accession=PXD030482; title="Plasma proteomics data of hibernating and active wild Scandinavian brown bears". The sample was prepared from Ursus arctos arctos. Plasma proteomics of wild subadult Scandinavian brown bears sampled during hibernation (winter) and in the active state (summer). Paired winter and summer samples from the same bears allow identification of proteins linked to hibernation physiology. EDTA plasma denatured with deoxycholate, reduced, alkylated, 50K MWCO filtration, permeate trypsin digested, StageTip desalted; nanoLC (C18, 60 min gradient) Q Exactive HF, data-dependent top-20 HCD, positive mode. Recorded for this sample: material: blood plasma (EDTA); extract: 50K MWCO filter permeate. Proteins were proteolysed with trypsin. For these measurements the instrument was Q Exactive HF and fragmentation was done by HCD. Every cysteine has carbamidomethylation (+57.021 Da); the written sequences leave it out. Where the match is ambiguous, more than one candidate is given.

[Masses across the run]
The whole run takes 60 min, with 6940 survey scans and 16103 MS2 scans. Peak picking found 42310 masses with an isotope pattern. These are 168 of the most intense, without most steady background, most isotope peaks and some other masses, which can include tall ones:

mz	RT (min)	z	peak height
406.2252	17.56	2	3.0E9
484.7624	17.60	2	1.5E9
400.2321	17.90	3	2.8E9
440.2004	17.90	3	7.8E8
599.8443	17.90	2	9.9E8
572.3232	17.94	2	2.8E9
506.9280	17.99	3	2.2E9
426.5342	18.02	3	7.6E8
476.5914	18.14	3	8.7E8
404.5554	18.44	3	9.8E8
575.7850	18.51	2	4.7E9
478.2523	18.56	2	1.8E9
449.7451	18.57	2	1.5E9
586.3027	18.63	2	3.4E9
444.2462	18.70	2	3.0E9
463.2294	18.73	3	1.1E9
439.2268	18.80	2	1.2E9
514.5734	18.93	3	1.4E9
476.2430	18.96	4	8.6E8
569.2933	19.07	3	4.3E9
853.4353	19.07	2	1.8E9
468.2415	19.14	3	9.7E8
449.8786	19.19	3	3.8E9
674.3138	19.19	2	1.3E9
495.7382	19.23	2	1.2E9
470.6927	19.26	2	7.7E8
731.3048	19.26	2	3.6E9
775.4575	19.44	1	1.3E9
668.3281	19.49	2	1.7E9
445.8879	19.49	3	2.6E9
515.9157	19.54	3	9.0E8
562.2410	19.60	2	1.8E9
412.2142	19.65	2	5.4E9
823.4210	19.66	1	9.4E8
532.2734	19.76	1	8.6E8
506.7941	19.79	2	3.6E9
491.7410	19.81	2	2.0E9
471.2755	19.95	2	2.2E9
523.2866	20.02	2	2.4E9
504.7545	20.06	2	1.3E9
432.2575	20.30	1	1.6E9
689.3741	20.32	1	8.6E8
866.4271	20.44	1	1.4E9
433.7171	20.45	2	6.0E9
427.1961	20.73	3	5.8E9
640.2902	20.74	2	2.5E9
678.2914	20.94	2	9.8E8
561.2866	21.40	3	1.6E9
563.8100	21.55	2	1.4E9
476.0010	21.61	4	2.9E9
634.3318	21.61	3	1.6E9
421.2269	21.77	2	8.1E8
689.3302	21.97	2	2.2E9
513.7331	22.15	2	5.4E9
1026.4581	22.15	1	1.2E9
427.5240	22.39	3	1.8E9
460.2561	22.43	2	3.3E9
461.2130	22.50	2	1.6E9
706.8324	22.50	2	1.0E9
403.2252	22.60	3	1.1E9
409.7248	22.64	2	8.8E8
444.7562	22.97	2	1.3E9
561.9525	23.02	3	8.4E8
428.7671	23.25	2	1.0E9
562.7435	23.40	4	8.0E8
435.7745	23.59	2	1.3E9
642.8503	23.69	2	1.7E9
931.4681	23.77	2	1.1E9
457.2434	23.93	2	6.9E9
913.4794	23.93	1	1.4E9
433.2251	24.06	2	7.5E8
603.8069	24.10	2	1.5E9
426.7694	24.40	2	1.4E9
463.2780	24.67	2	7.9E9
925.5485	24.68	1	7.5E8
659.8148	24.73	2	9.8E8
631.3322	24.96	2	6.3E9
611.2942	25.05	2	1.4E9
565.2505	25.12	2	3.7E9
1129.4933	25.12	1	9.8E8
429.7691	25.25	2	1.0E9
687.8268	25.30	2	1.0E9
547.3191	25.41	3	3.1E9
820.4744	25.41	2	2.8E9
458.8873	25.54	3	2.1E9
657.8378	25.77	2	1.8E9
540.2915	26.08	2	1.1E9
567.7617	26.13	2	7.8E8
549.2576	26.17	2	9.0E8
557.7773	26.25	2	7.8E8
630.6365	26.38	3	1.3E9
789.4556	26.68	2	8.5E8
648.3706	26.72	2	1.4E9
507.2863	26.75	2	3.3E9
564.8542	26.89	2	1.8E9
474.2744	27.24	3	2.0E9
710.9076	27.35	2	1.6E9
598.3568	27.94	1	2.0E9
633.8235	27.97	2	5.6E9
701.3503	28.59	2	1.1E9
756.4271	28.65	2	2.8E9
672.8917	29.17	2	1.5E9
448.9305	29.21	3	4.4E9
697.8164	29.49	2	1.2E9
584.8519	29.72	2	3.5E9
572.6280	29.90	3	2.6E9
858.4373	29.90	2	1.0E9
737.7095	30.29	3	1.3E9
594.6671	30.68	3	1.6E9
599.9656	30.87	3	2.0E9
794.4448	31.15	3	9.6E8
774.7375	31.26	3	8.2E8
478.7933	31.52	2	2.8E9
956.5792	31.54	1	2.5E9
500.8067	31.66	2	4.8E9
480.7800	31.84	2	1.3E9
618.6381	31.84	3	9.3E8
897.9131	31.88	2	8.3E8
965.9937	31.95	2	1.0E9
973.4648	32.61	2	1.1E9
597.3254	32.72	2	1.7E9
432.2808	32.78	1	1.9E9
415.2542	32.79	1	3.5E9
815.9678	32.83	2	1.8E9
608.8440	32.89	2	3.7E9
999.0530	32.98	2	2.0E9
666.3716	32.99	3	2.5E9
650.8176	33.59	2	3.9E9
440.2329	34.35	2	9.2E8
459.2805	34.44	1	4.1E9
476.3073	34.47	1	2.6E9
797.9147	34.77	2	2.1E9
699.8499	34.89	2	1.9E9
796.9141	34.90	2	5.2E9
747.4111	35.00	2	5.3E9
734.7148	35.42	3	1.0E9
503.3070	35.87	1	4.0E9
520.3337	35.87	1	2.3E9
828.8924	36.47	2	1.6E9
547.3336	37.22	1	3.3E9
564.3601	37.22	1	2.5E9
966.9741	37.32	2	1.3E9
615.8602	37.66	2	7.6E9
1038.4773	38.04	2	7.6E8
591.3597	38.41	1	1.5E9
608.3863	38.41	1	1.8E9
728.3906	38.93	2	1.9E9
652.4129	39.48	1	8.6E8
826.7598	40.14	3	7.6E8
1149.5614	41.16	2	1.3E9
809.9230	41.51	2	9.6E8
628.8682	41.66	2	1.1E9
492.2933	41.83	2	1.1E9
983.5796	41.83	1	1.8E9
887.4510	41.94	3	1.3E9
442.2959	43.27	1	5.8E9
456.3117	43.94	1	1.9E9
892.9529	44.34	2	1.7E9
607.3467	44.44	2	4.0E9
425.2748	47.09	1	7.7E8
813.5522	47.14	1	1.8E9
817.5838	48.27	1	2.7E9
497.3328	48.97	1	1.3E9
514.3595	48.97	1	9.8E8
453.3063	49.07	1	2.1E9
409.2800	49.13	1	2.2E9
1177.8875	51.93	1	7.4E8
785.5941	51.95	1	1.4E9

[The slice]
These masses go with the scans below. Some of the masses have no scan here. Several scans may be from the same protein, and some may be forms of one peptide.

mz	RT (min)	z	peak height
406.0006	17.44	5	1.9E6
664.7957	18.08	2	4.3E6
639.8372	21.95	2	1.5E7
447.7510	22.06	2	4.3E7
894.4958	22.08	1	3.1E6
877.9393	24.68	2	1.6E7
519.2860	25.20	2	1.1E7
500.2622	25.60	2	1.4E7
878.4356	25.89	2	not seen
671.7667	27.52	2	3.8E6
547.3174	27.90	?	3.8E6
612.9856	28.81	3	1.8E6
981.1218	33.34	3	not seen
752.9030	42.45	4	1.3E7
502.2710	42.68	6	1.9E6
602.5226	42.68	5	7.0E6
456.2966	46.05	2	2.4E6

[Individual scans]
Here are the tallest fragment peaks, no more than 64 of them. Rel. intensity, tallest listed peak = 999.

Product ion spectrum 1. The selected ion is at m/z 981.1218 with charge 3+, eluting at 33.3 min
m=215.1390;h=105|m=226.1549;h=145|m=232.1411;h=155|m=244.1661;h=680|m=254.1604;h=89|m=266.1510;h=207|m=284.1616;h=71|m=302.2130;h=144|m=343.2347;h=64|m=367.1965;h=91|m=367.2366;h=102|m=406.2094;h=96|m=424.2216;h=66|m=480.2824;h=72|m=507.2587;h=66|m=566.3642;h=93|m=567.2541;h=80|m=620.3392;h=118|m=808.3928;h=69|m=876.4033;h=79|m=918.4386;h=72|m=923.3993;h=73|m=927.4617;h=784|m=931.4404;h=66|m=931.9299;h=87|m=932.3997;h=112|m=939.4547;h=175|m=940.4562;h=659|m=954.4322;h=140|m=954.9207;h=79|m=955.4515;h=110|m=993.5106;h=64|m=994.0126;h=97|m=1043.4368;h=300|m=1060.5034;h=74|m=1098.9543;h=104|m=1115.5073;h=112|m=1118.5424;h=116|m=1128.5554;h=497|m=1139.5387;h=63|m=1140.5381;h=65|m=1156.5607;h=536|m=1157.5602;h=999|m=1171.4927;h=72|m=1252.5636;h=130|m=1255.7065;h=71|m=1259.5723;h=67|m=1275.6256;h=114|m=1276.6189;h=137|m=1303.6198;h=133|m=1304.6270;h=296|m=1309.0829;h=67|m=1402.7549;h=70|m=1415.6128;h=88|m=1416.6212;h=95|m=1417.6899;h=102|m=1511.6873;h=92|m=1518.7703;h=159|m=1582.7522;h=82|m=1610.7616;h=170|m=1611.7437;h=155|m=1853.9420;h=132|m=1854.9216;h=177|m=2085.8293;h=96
Marked peaks: y2 = 232.14; b4-H2O = 367.24; y5 = 567.25; y7 = 808.39; y8 = 955.45; y17++ = 1043.44; y18-NH3++ = 1098.95; y9 = 1115.51; y20++ = 1171.49; y10 = 1252.56; y11 = 1415.61; y11 isotope = 1416.62; y17 = 2085.83
Ranked matches: {"AVLTLTGAQPEDEAEYHCFLQYGDGR isolated at M+1": 0.90}

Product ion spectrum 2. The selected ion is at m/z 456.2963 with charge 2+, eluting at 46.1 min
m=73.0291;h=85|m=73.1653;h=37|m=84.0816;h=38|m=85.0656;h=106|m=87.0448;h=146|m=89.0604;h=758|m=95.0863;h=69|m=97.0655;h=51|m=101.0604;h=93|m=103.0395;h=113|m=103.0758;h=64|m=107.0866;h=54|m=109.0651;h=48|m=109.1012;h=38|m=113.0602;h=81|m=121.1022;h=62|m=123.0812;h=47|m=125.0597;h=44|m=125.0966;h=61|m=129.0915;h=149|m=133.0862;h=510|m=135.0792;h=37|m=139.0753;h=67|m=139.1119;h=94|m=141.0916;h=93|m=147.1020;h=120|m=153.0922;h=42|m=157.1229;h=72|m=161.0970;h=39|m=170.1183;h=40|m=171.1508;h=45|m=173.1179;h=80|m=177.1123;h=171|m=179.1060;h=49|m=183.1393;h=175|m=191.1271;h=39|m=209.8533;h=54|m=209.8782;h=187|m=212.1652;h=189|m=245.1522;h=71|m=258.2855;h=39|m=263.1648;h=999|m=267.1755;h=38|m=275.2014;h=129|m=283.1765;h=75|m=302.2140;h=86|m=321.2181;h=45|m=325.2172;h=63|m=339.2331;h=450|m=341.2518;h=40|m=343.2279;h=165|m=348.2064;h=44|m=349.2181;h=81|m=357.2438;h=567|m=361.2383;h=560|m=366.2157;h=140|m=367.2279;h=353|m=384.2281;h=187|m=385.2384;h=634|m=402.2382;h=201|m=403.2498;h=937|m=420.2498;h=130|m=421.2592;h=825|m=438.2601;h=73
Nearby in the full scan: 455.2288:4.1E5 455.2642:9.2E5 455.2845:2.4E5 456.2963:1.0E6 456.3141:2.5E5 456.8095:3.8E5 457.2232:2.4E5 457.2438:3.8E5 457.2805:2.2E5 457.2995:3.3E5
Marked peaks: no assignments
Ranked matches: none found

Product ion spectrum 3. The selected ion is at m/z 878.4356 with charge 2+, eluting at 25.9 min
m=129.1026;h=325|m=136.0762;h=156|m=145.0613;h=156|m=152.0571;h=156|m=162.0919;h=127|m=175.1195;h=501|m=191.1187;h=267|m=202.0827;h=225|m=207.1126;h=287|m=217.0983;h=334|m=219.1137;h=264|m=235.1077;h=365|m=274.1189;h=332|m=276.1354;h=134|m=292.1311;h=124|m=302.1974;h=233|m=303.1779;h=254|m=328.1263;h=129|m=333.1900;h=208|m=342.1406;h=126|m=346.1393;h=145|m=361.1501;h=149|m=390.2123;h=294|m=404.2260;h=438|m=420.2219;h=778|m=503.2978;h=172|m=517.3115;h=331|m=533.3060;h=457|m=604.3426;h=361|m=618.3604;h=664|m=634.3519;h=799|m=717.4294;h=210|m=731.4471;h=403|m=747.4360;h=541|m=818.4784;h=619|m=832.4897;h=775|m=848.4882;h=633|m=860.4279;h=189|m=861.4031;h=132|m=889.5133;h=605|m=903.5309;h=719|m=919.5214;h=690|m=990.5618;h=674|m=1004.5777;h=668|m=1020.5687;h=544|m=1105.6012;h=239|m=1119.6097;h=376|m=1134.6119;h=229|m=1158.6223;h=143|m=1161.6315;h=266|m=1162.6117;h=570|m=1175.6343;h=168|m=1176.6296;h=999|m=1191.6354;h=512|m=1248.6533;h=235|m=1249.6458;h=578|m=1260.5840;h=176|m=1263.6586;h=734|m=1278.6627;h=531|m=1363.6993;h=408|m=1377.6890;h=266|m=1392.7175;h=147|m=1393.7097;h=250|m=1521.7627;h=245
Marked peaks: y1 = 175.12; a2 = 191.12; b2 = 219.11; b3 = 276.14; y3 = 333.19; GSNS internal = 346.14; y4 = 420.22; y5 = 533.31; y6 = 634.35; y7 = 747.44; y8 = 848.49; y9 = 919.52; y10 = 1020.57; y11 = 1134.61; y12 = 1191.64; y13 = 1278.66; y14 = 1392.72; y14 isotope = 1393.71
Ranked matches: {"FAGSNSGNTATLTISGTR isolated at M+1": 0.70, "FAGSN(deam)SGNTATLTISGTR": 0.15}

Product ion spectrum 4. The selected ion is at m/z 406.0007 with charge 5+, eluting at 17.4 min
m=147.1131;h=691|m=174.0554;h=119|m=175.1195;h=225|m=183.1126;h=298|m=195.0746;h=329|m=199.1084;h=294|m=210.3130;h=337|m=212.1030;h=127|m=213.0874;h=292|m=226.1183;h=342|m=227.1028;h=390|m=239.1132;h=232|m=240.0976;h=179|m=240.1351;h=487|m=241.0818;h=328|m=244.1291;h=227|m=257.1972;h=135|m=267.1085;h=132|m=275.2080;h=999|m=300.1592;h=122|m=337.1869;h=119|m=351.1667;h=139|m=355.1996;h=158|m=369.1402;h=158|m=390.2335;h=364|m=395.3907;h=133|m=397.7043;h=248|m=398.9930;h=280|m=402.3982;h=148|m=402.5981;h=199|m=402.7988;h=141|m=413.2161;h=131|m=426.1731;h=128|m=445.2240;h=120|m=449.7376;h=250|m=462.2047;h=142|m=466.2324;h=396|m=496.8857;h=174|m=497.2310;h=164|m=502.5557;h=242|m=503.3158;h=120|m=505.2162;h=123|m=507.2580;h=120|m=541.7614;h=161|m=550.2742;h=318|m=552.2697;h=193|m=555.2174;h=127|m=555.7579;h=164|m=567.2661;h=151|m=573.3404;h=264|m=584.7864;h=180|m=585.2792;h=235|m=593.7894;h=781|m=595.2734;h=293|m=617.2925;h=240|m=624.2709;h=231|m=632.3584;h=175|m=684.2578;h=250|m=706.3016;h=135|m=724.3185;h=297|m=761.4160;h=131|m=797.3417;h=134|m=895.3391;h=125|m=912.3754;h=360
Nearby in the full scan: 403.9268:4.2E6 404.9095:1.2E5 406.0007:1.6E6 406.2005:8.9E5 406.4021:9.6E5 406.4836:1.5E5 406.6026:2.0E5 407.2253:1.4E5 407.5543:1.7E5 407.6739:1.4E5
Marked peaks: y1 = 147.11; PE-CO internal = 199.11; PE internal = 227.10; HE-CO internal = 239.11; b2-H2O = 240.10; b2-NH3 = 241.08; DK internal = 244.13; y2-H2O = 257.20; HE internal = 267.11; y2 = 275.21; y7+++ = 300.16; EKP-H2O internal = 337.19; EKP internal = 355.20; b3-H2O = 369.14; y3 = 390.23; precursor-H2O^5 = 402.40; precursor-NH3^5 = 402.60; precursor-NH3^5 isotope = 402.80; SSNH internal = 426.17; y7++ = 449.74; b4-H2O = 497.23; y4 = 503.32; y9-NH3++ = 541.76; y9++ = 550.27; b10-H2O++ = 555.76; y10-H2O++ = 584.79; y10-NH3++ = 585.28; y10++ = 593.79; b5-NH3 = 595.27; y5 = 632.36; b6-NH3 = 724.32; y6 = 761.42
Ranked matches: {"QEEKPEVSSNHEEIDKK": 0.99}

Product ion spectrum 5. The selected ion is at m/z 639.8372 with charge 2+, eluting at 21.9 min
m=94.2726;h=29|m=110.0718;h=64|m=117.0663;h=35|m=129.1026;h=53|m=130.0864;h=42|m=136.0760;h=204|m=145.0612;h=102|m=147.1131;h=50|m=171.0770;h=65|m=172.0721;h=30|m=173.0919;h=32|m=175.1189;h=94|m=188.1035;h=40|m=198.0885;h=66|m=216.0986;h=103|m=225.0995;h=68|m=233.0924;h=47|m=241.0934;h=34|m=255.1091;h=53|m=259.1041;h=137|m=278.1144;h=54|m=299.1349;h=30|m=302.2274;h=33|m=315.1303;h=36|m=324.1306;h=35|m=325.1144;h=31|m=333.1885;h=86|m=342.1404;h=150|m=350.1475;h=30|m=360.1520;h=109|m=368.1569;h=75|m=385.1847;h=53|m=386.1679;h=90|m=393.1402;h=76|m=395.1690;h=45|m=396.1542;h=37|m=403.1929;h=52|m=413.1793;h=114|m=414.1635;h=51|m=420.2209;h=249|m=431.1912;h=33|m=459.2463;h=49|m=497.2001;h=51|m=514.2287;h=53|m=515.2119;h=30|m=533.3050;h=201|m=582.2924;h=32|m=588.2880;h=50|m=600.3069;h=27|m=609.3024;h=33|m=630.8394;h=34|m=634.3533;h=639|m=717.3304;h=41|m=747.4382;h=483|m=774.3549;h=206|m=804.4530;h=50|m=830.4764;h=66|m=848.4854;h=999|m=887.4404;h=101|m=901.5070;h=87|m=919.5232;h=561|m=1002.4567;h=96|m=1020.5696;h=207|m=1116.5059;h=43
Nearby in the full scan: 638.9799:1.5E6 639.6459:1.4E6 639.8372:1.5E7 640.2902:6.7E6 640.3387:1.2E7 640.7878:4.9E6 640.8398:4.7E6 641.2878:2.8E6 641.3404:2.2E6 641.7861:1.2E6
Marked peaks: a2 = 117.07; b2 = 145.06; GN internal = 172.07; TA internal = 173.09; y1 = 175.12; NT-CO internal = 188.10; NT-H2O internal = 198.09; NT internal = 216.10; b3-H2O = 241.09; b3 = 259.10; y3 = 333.19; b4-H2O = 342.14; b4 = 360.15; y4-NH3 = 403.19; b5-H2O = 413.18; b5-NH3 = 414.16; y4 = 420.22; b5 = 431.19; b6-H2O = 514.23; b6-NH3 = 515.21; y5 = 533.31; y6 = 634.35; y7 = 747.44; y8-H2O = 830.48; y8 = 848.49; y9-H2O = 901.51; y9 = 919.52; y10 = 1020.57
Ranked matches: {"SGNTATLTISGTR": 0.99}

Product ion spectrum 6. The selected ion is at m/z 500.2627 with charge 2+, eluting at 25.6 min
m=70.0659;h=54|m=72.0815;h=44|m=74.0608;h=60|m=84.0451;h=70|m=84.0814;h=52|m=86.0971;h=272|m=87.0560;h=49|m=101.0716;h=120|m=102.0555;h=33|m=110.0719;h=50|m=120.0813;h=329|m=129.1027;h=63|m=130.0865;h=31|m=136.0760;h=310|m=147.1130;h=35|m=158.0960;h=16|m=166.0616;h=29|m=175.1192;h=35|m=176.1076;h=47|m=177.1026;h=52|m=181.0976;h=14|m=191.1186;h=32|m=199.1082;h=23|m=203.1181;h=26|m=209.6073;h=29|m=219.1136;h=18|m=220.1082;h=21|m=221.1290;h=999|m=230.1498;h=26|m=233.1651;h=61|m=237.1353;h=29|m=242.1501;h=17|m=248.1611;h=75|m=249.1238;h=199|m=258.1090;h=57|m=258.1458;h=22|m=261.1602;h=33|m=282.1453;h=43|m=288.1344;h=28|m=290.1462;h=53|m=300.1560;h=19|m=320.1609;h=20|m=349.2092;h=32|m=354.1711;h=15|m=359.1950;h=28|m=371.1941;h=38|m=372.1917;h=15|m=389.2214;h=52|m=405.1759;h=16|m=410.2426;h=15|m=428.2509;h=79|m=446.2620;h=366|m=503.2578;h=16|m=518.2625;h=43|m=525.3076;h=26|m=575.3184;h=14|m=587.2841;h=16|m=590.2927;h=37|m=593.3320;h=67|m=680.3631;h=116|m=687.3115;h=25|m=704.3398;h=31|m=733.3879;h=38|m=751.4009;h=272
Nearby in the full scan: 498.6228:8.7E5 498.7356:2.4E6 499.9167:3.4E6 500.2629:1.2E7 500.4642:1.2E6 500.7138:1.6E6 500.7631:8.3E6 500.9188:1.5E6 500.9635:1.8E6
Marked peaks: P immonium = 70.07; a1 = 74.06; K-NH3 immonium = 84.08; F immonium = 120.08; y1-H2O = 129.10; y1-NH3 = 130.09; y1 = 147.11; PT-H2O internal = 181.10; FA-CO internal = 191.12; PT internal = 199.11; FA internal = 219.11; a2 = 221.13; y2-H2O = 230.15; y2 = 248.16; b2 = 249.12; PTT-H2O internal = 282.15; PTT internal = 300.16; b3 = 320.16; y3 = 349.21; y4-H2O = 428.25; y4 = 446.26; y5-H2O = 575.32; y5 = 593.33; y6 = 680.36; y7-H2O = 733.39; y7 = 751.40
Ranked matches: {"TFASFPTTK": 0.99}

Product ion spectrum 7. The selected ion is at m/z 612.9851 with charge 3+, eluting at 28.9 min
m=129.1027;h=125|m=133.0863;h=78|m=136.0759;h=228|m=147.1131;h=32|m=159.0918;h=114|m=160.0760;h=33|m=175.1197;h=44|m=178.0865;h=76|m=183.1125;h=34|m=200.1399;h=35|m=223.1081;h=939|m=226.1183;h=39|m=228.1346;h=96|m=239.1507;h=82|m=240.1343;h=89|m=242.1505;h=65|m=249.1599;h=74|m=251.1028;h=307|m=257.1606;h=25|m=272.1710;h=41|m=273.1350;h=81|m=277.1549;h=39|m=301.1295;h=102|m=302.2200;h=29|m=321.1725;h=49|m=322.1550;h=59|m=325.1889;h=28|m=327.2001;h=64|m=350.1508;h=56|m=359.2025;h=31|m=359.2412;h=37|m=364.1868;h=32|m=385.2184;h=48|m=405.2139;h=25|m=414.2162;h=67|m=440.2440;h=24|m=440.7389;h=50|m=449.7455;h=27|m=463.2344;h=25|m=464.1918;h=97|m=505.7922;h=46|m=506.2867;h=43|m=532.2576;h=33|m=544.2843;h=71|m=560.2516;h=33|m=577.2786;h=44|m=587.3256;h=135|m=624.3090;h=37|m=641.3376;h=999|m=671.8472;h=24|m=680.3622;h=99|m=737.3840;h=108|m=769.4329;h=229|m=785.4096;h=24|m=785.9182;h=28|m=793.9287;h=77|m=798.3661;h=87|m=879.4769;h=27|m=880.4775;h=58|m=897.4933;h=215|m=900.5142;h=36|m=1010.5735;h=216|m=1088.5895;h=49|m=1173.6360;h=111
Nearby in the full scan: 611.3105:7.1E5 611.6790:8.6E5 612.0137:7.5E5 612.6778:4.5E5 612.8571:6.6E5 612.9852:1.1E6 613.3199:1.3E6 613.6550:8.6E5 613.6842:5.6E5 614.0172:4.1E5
Marked peaks: Y immonium = 136.08; W immonium = 159.09; y1 = 175.12; LN-CO internal = 200.14; a2 = 223.11; LN internal = 228.13; LQ internal = 242.15; YL-CO internal = 249.16; b2 = 251.10; QK internal = 257.16; y2 = 272.17; NW-CO internal = 273.14; YL internal = 277.15; NW internal = 301.13; y6++ = 321.17; WY-CO internal = 322.16; WY internal = 350.15; y3 = 359.20; b3 = 364.19; y7++ = 385.22; YLQ internal = 405.21; LNW internal = 414.22; y8-H2O++ = 440.24; y8-NH3++ = 440.74; WYL internal = 463.23; NWY internal = 464.19; y9++ = 505.79; y5 = 544.28; YLNW internal = 577.28; y10++ = 587.33; y6-NH3 = 624.31; y6 = 641.34; y11-NH3++ = 671.85; y11++ = 680.36; y12++ = 737.38; y7 = 769.43; y13-NH3++ = 785.41; y13-NH3++ isotope = 785.92; y13++ = 793.93; y8-H2O = 879.48; y8 = 897.49; y9 = 1010.57; y10 = 1173.64
Ranked matches: {"SYLNWYLQKPGQSPR": 0.99}

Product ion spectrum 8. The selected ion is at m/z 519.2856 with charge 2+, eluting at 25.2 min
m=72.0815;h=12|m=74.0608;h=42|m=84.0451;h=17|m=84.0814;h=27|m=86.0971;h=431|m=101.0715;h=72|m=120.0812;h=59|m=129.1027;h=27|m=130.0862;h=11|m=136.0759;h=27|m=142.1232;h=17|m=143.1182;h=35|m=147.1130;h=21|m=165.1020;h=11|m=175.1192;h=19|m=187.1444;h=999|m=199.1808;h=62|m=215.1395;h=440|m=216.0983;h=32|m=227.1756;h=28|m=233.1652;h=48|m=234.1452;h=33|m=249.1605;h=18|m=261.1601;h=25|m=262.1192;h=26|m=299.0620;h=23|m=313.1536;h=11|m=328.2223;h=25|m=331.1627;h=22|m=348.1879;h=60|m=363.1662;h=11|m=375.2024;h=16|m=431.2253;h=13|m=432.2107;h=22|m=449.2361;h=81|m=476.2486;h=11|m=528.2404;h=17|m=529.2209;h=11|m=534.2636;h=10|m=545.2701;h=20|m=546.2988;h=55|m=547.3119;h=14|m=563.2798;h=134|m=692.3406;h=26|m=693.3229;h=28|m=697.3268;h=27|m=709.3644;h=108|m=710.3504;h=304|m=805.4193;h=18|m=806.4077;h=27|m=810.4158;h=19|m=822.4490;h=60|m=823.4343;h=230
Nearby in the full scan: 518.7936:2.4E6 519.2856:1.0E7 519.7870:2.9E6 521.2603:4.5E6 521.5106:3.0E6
Marked peaks: a1 = 74.06; K-NH3 immonium = 84.08; L/I immonium = 86.10; F immonium = 120.08; y1-H2O = 129.10; y1-NH3 = 130.09; y1 = 147.11; a2 = 187.14; LI-CO internal = 199.18; b2 = 215.14; NT internal = 216.10; LI internal = 227.18; IF-CO internal = 233.17; y2 = 234.15; IF internal = 261.16; FN internal = 262.12; b3 = 328.22; y3-NH3 = 331.16; y3 = 348.19; FNT internal = 363.17; IFN internal = 375.20; y4-H2O = 431.23; y4-NH3 = 432.21; y4 = 449.24; IFNT internal = 476.25; y5-H2O = 545.27; y5 = 563.28; y6-H2O = 692.34; y6-NH3 = 693.32; y6 = 710.35; y7-H2O = 805.42; y7-NH3 = 806.41; y7 = 823.43
Ranked matches: {"TLIFNTNSK": 0.99}

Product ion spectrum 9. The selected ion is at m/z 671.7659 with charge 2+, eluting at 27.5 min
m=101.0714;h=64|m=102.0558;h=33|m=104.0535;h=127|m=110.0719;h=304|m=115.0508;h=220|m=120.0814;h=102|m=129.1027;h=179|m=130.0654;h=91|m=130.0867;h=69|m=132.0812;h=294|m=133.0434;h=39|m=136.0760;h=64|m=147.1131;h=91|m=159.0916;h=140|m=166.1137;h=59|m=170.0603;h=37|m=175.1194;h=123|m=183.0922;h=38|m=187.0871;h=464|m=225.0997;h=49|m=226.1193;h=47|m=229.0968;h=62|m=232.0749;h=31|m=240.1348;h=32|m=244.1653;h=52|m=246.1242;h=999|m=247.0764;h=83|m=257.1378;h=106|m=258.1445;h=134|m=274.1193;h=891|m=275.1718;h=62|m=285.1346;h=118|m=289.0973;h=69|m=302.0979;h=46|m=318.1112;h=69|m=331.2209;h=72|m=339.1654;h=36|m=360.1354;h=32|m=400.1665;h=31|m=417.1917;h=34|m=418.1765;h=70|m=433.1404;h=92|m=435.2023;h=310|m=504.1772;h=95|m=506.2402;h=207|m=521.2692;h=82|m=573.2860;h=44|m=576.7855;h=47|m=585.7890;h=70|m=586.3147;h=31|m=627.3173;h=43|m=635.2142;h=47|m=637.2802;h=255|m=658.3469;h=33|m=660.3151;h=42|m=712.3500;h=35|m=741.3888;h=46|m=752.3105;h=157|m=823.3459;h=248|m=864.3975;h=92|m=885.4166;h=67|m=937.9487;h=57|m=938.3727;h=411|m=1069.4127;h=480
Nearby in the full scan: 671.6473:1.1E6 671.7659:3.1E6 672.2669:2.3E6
Marked peaks: Q immonium = 101.07; M immonium = 104.05; y1-H2O = 129.10; y1-NH3 = 130.09; C(cam) immonium = 133.04; y1 = 147.11; W immonium = 159.09; AC internal = 232.07; a2 = 246.12; MD internal = 247.08; y2-NH3 = 258.14; b2 = 274.12; y2 = 275.17; CQ internal = 289.10; DAD internal = 302.10; MDA internal = 318.11; ACQ internal = 360.14; y3-H2O = 417.19; y3-NH3 = 418.18; MDAD internal = 433.14; y3 = 435.20; y4 = 506.24; y5 = 637.28; y6 = 752.31; y7 = 823.35; y8 = 938.37; y9 = 1069.41
Ranked matches: {"SWMDADMACQK": 0.99}

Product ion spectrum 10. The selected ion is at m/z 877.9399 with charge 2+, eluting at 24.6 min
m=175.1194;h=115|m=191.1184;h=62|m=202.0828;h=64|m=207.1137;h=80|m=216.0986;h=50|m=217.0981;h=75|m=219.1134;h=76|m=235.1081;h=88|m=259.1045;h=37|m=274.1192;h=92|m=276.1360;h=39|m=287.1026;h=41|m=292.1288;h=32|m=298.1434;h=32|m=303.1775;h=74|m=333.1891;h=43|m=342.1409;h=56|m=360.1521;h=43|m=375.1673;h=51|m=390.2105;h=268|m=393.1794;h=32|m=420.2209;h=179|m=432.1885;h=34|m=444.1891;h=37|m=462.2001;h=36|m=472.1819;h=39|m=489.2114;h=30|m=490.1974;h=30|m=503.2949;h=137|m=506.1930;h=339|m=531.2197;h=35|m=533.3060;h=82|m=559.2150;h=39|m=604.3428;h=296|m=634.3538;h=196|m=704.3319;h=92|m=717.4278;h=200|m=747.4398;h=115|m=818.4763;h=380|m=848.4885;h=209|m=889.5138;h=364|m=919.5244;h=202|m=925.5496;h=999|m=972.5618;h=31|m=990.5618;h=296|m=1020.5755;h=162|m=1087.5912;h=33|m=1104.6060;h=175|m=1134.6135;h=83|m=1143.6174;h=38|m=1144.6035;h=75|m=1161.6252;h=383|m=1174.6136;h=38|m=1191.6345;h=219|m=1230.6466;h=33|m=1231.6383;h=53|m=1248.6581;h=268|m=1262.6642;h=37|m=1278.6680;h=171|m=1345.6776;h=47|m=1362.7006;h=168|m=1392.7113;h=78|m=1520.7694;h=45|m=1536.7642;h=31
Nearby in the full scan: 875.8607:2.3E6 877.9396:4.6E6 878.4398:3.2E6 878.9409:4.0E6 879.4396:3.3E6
Against scan 5, this peptide measures about 476.21 Da heavier. The peaks in common include scan 5's y3, y4, y5, y6, y7, y8, y9 and y10.
Marked peaks: y1 = 175.12; a2 = 191.12; AGS internal = 216.10; b2 = 219.11; GSN internal = 259.10; b3 = 276.14; y3 = 333.19; SGNT internal = 360.15; y4 = 420.22; y5 = 533.31; y6 = 634.35; y7 = 747.44; y8 = 848.49; y9 = 919.52; y10 = 1020.58; y11 = 1134.61; y12-NH3 = 1174.61; y12 = 1191.63; y13 = 1278.67; y14 = 1392.71; y16 = 1536.76
Ranked matches: {"FAGSNSGNTATLTISGTR": 0.99}

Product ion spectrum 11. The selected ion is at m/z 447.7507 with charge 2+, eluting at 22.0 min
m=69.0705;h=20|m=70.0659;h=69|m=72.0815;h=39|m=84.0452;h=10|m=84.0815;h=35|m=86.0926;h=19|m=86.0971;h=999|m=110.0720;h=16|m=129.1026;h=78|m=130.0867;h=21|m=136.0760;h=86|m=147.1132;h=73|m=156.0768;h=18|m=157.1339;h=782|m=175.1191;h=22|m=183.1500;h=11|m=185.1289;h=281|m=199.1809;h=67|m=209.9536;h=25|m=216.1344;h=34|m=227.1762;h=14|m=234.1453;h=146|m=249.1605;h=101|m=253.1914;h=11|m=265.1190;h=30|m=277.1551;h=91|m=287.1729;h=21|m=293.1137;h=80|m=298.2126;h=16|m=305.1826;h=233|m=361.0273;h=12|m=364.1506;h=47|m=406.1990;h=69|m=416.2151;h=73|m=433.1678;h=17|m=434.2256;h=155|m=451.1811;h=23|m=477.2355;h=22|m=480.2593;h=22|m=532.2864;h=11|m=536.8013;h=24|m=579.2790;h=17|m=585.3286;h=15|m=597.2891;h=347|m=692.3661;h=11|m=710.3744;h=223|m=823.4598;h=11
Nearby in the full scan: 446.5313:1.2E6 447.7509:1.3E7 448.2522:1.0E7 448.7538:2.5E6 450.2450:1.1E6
Marked peaks: E-H2O immonium = 84.05; K-NH3 immonium = 84.08; L/I immonium = 86.10; y1-H2O = 129.10; y1-NH3 = 130.09; Y immonium = 136.08; y1 = 147.11; a2 = 157.13; b2 = 185.13; LI-CO internal = 199.18; y2-H2O = 216.13; LI internal = 227.18; y2 = 234.15; IY-CO internal = 249.16; YE-CO internal = 265.12; IY internal = 277.16; y3-H2O = 287.17; YE internal = 293.11; b3 = 298.21; y3 = 305.18; YEA internal = 364.15; IYE internal = 406.20; y4-H2O = 416.22; y4 = 434.23; YEAS internal = 451.18; IYEA internal = 477.24; y5-H2O = 579.28; y5 = 597.29; y6-H2O = 692.37; y6 = 710.37; y7 = 823.46
Ranked matches: {"ALIYEASK": 0.99}

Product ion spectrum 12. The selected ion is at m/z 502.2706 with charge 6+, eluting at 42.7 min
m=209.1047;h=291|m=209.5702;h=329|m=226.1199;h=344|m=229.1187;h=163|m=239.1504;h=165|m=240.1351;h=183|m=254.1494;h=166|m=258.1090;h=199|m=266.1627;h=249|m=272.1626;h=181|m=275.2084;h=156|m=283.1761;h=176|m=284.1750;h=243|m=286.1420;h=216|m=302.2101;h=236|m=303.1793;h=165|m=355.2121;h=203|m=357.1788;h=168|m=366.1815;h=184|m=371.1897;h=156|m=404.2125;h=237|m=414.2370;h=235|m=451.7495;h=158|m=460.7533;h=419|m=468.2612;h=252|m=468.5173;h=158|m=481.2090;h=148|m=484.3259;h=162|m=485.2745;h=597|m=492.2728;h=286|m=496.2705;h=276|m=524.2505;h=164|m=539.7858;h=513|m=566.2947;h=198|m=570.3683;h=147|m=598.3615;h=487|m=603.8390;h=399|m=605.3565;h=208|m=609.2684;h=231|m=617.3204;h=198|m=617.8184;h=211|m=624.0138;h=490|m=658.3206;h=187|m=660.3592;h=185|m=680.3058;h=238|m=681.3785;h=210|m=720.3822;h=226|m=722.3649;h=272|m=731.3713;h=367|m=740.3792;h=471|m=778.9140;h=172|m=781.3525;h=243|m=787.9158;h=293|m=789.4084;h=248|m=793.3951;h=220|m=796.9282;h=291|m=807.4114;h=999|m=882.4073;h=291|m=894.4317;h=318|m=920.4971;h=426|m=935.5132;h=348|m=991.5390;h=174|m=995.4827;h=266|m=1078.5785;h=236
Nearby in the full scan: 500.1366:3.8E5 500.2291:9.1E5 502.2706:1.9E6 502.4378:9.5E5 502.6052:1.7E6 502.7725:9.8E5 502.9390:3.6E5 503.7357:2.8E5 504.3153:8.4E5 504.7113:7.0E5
Marked peaks: HA internal = 209.10; PGA internal = 226.12; LD internal = 229.12; ALS-H2O internal = 254.15; ADA internal = 258.11; y2-H2O = 266.16; ALS internal = 272.16; y2 = 284.18; VAD internal = 286.14; y5++ = 303.18; y3 = 355.21; VADA internal = 357.18; HLD internal = 366.18; y7++ = 404.21; b4 = 414.24; y8-H2O++ = 451.75; y8++ = 460.75; HLDD internal = 481.21; b5 = 485.27; y4 = 492.27; y9++ = 496.27; y10++ = 539.79; a6 = 570.37; b6 = 598.36; y5 = 605.36; y13++ = 660.36; y6 = 720.38; b15-H2O++ = 731.37; b15++ = 740.38; b16-H2O++ = 787.92; y7-H2O = 789.41; b16++ = 796.93; y7 = 807.41; y8 = 920.50; y9 = 991.54; y10 = 1078.58
Ranked matches: {"KVADALTTAAGHLDDLPGALSALSDLHAHK": 0.99}

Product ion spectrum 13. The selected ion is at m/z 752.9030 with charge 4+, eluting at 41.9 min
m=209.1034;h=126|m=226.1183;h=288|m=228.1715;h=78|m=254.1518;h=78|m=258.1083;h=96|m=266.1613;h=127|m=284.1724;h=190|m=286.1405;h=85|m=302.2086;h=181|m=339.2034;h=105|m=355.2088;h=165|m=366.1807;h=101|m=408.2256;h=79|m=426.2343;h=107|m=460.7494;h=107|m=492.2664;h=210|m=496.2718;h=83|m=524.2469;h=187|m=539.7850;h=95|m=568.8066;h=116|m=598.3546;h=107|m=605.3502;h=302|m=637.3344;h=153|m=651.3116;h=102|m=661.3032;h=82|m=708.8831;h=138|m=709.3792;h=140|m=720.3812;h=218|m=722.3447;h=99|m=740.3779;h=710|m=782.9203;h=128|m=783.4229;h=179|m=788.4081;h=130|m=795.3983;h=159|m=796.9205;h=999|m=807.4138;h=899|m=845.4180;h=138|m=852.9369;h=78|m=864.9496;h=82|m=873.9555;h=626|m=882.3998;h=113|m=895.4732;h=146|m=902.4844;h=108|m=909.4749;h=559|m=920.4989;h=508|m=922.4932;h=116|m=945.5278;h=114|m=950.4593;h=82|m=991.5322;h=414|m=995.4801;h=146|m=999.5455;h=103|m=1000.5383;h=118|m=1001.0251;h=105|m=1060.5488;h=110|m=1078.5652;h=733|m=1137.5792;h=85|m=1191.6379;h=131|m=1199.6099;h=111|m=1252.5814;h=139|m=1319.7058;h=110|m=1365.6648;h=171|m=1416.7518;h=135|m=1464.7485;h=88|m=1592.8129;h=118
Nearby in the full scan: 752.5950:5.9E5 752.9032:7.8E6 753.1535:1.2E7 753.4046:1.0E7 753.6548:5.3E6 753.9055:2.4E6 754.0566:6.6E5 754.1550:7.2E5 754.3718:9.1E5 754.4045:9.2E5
The same neutral mass as scan 12, at another charge. The peaks in common include that scan's y6, y7, y8, y8++, y9, y9++, y10 and y10++.
Marked peaks: HA internal = 209.10; PGA internal = 226.12; b2 = 228.17; ADA internal = 258.11; y2-H2O = 266.16; y2 = 284.17; VAD internal = 286.14; LPGA internal = 339.20; y3 = 355.21; PGALS internal = 426.23; y8++ = 460.75; y4 = 492.27; y9++ = 496.27; y10++ = 539.79; b12++ = 568.81; b6 = 598.35; y5 = 605.35; y14++ = 708.88; y14++ isotope = 709.38; y6 = 720.38; b15++ = 740.38; b8-NH3 = 783.42; b16-NH3++ = 788.41; b16++ = 796.92; y7 = 807.41; b18-H2O++ = 864.95; b18++ = 873.96; y8-H2O = 902.48; b19++ = 909.47; y8 = 920.50; y9 = 991.53; b11 = 999.55; b21-H2O++ = 1000.54; b21-NH3++ = 1001.03; y10-H2O = 1060.55; y10 = 1078.57; y11 = 1191.64; y13 = 1319.71; y14 = 1416.75; b16 = 1592.81
Ranked matches: {"KVADALTTAAGHLDDLPGALSALSDLHAHK": 0.99}

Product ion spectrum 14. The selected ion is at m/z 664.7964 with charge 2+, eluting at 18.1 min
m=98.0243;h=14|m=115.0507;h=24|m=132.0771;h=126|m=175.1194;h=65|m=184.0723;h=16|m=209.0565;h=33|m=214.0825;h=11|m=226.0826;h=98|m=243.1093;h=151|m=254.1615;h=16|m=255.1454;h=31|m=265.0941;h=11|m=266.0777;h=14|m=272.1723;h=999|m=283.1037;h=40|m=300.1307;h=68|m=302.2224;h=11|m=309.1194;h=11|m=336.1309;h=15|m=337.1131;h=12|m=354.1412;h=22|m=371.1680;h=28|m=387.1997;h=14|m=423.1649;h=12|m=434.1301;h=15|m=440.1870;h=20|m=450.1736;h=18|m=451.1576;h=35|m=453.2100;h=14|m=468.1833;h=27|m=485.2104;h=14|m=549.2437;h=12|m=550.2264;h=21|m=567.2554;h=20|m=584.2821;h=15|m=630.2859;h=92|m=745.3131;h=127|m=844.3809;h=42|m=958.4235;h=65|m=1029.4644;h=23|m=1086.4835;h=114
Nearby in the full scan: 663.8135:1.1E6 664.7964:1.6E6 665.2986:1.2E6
Marked peaks: y1 = 175.12; b2-NH3 = 226.08; b2 = 243.11; y2-H2O = 254.16; y2-NH3 = 255.15; y2 = 272.17; b3-NH3 = 283.10; b3 = 300.13; b4-NH3 = 354.14; b4 = 371.17; y3 = 387.20; b5-NH3 = 468.18; b5 = 485.21; b6-NH3 = 567.26; b6 = 584.28; y6 = 630.29; y7 = 745.31; y8 = 844.38; y9 = 958.42; y10 = 1029.46; y11 = 1086.48
Ranked matches: {"NQGANVDGADDPR": 0.99}

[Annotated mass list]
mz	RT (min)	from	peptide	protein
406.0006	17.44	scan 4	QEEKPEVSSNHEEIDKK	SPARCL1
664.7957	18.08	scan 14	NQGANVDGADDPR	SPARCL1
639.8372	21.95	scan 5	SGNTATLTISGTR	Ig-like domain-containing protein (A0A452SXD3)
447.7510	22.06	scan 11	ALIYEASK	Ig-like domain-containing protein (A0A452SP17)
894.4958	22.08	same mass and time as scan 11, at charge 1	ALIYEASK	Ig-like domain-containing protein (A0A452SP17)
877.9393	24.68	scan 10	FAGSNSGNTATLTISGTR	Ig-like domain-containing protein (A0A452SXD3)
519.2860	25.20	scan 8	TLIFNTNSK	Ig-like domain-containing protein (A0A452R730)
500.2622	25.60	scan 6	TFASFPTTK	HBA (or a close relative)
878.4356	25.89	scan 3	FAGSNSGNTATLTISGTR isolated at M+1 (uncertain)	Ig-like domain-containing protein (A0A452SXD3)
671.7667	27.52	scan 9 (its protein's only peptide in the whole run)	SWMDADMACQK	C-type lectin domain-containing protein (A0A452RXL6) (rests on one peptide)
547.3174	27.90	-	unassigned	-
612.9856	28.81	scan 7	SYLNWYLQKPGQSPR	Ig-like domain-containing protein (A0A452SP17)
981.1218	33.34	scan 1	AVLTLTGAQPEDEAEYHCFLQYGDGR isolated at M+1	Ig-like domain-containing protein (A0A452R730)
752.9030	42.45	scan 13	KVADALTTAAGHLDDLPGALSALSDLHAHK	HBA (or a close relative)
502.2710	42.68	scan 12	KVADALTTAAGHLDDLPGALSALSDLHAHK	HBA (or a close relative)
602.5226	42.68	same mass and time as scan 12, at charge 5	KVADALTTAAGHLDDLPGALSALSDLHAHK	HBA (or a close relative)
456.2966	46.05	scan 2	unassigned	-

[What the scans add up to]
- Scans 1 and 8: 2 peptides of Ig-like domain-containing protein (A0A452R730, Ursus americanus). These scans cover residues 48-56 and 73-98 of its 104 residues.
- Scans 3, 5 and 10: 2 peptides of Ig-like domain-containing protein (A0A452SXD3, Ursus maritimus). These scans cover residues 116-133 of its 173 residues.
- Scans 4 and 14: 2 peptides of SPARC (SPARCL1, A0A452SMM0, Ursus americanus). These scans cover residues 274-290 and 310-322 of its 633 residues.
- Scans 6, 12 and 13: 2 peptides of Hemoglobin subunit alpha (HBA, P68235, Ursus maritimus). These scans cover residues 33-41 and 62-91 of its 142 residues.
- Scans 7 and 11: 2 peptides of Ig-like domain-containing protein (A0A452SP17, Ursus americanus). These scans cover residues 33-55 of its 145 residues.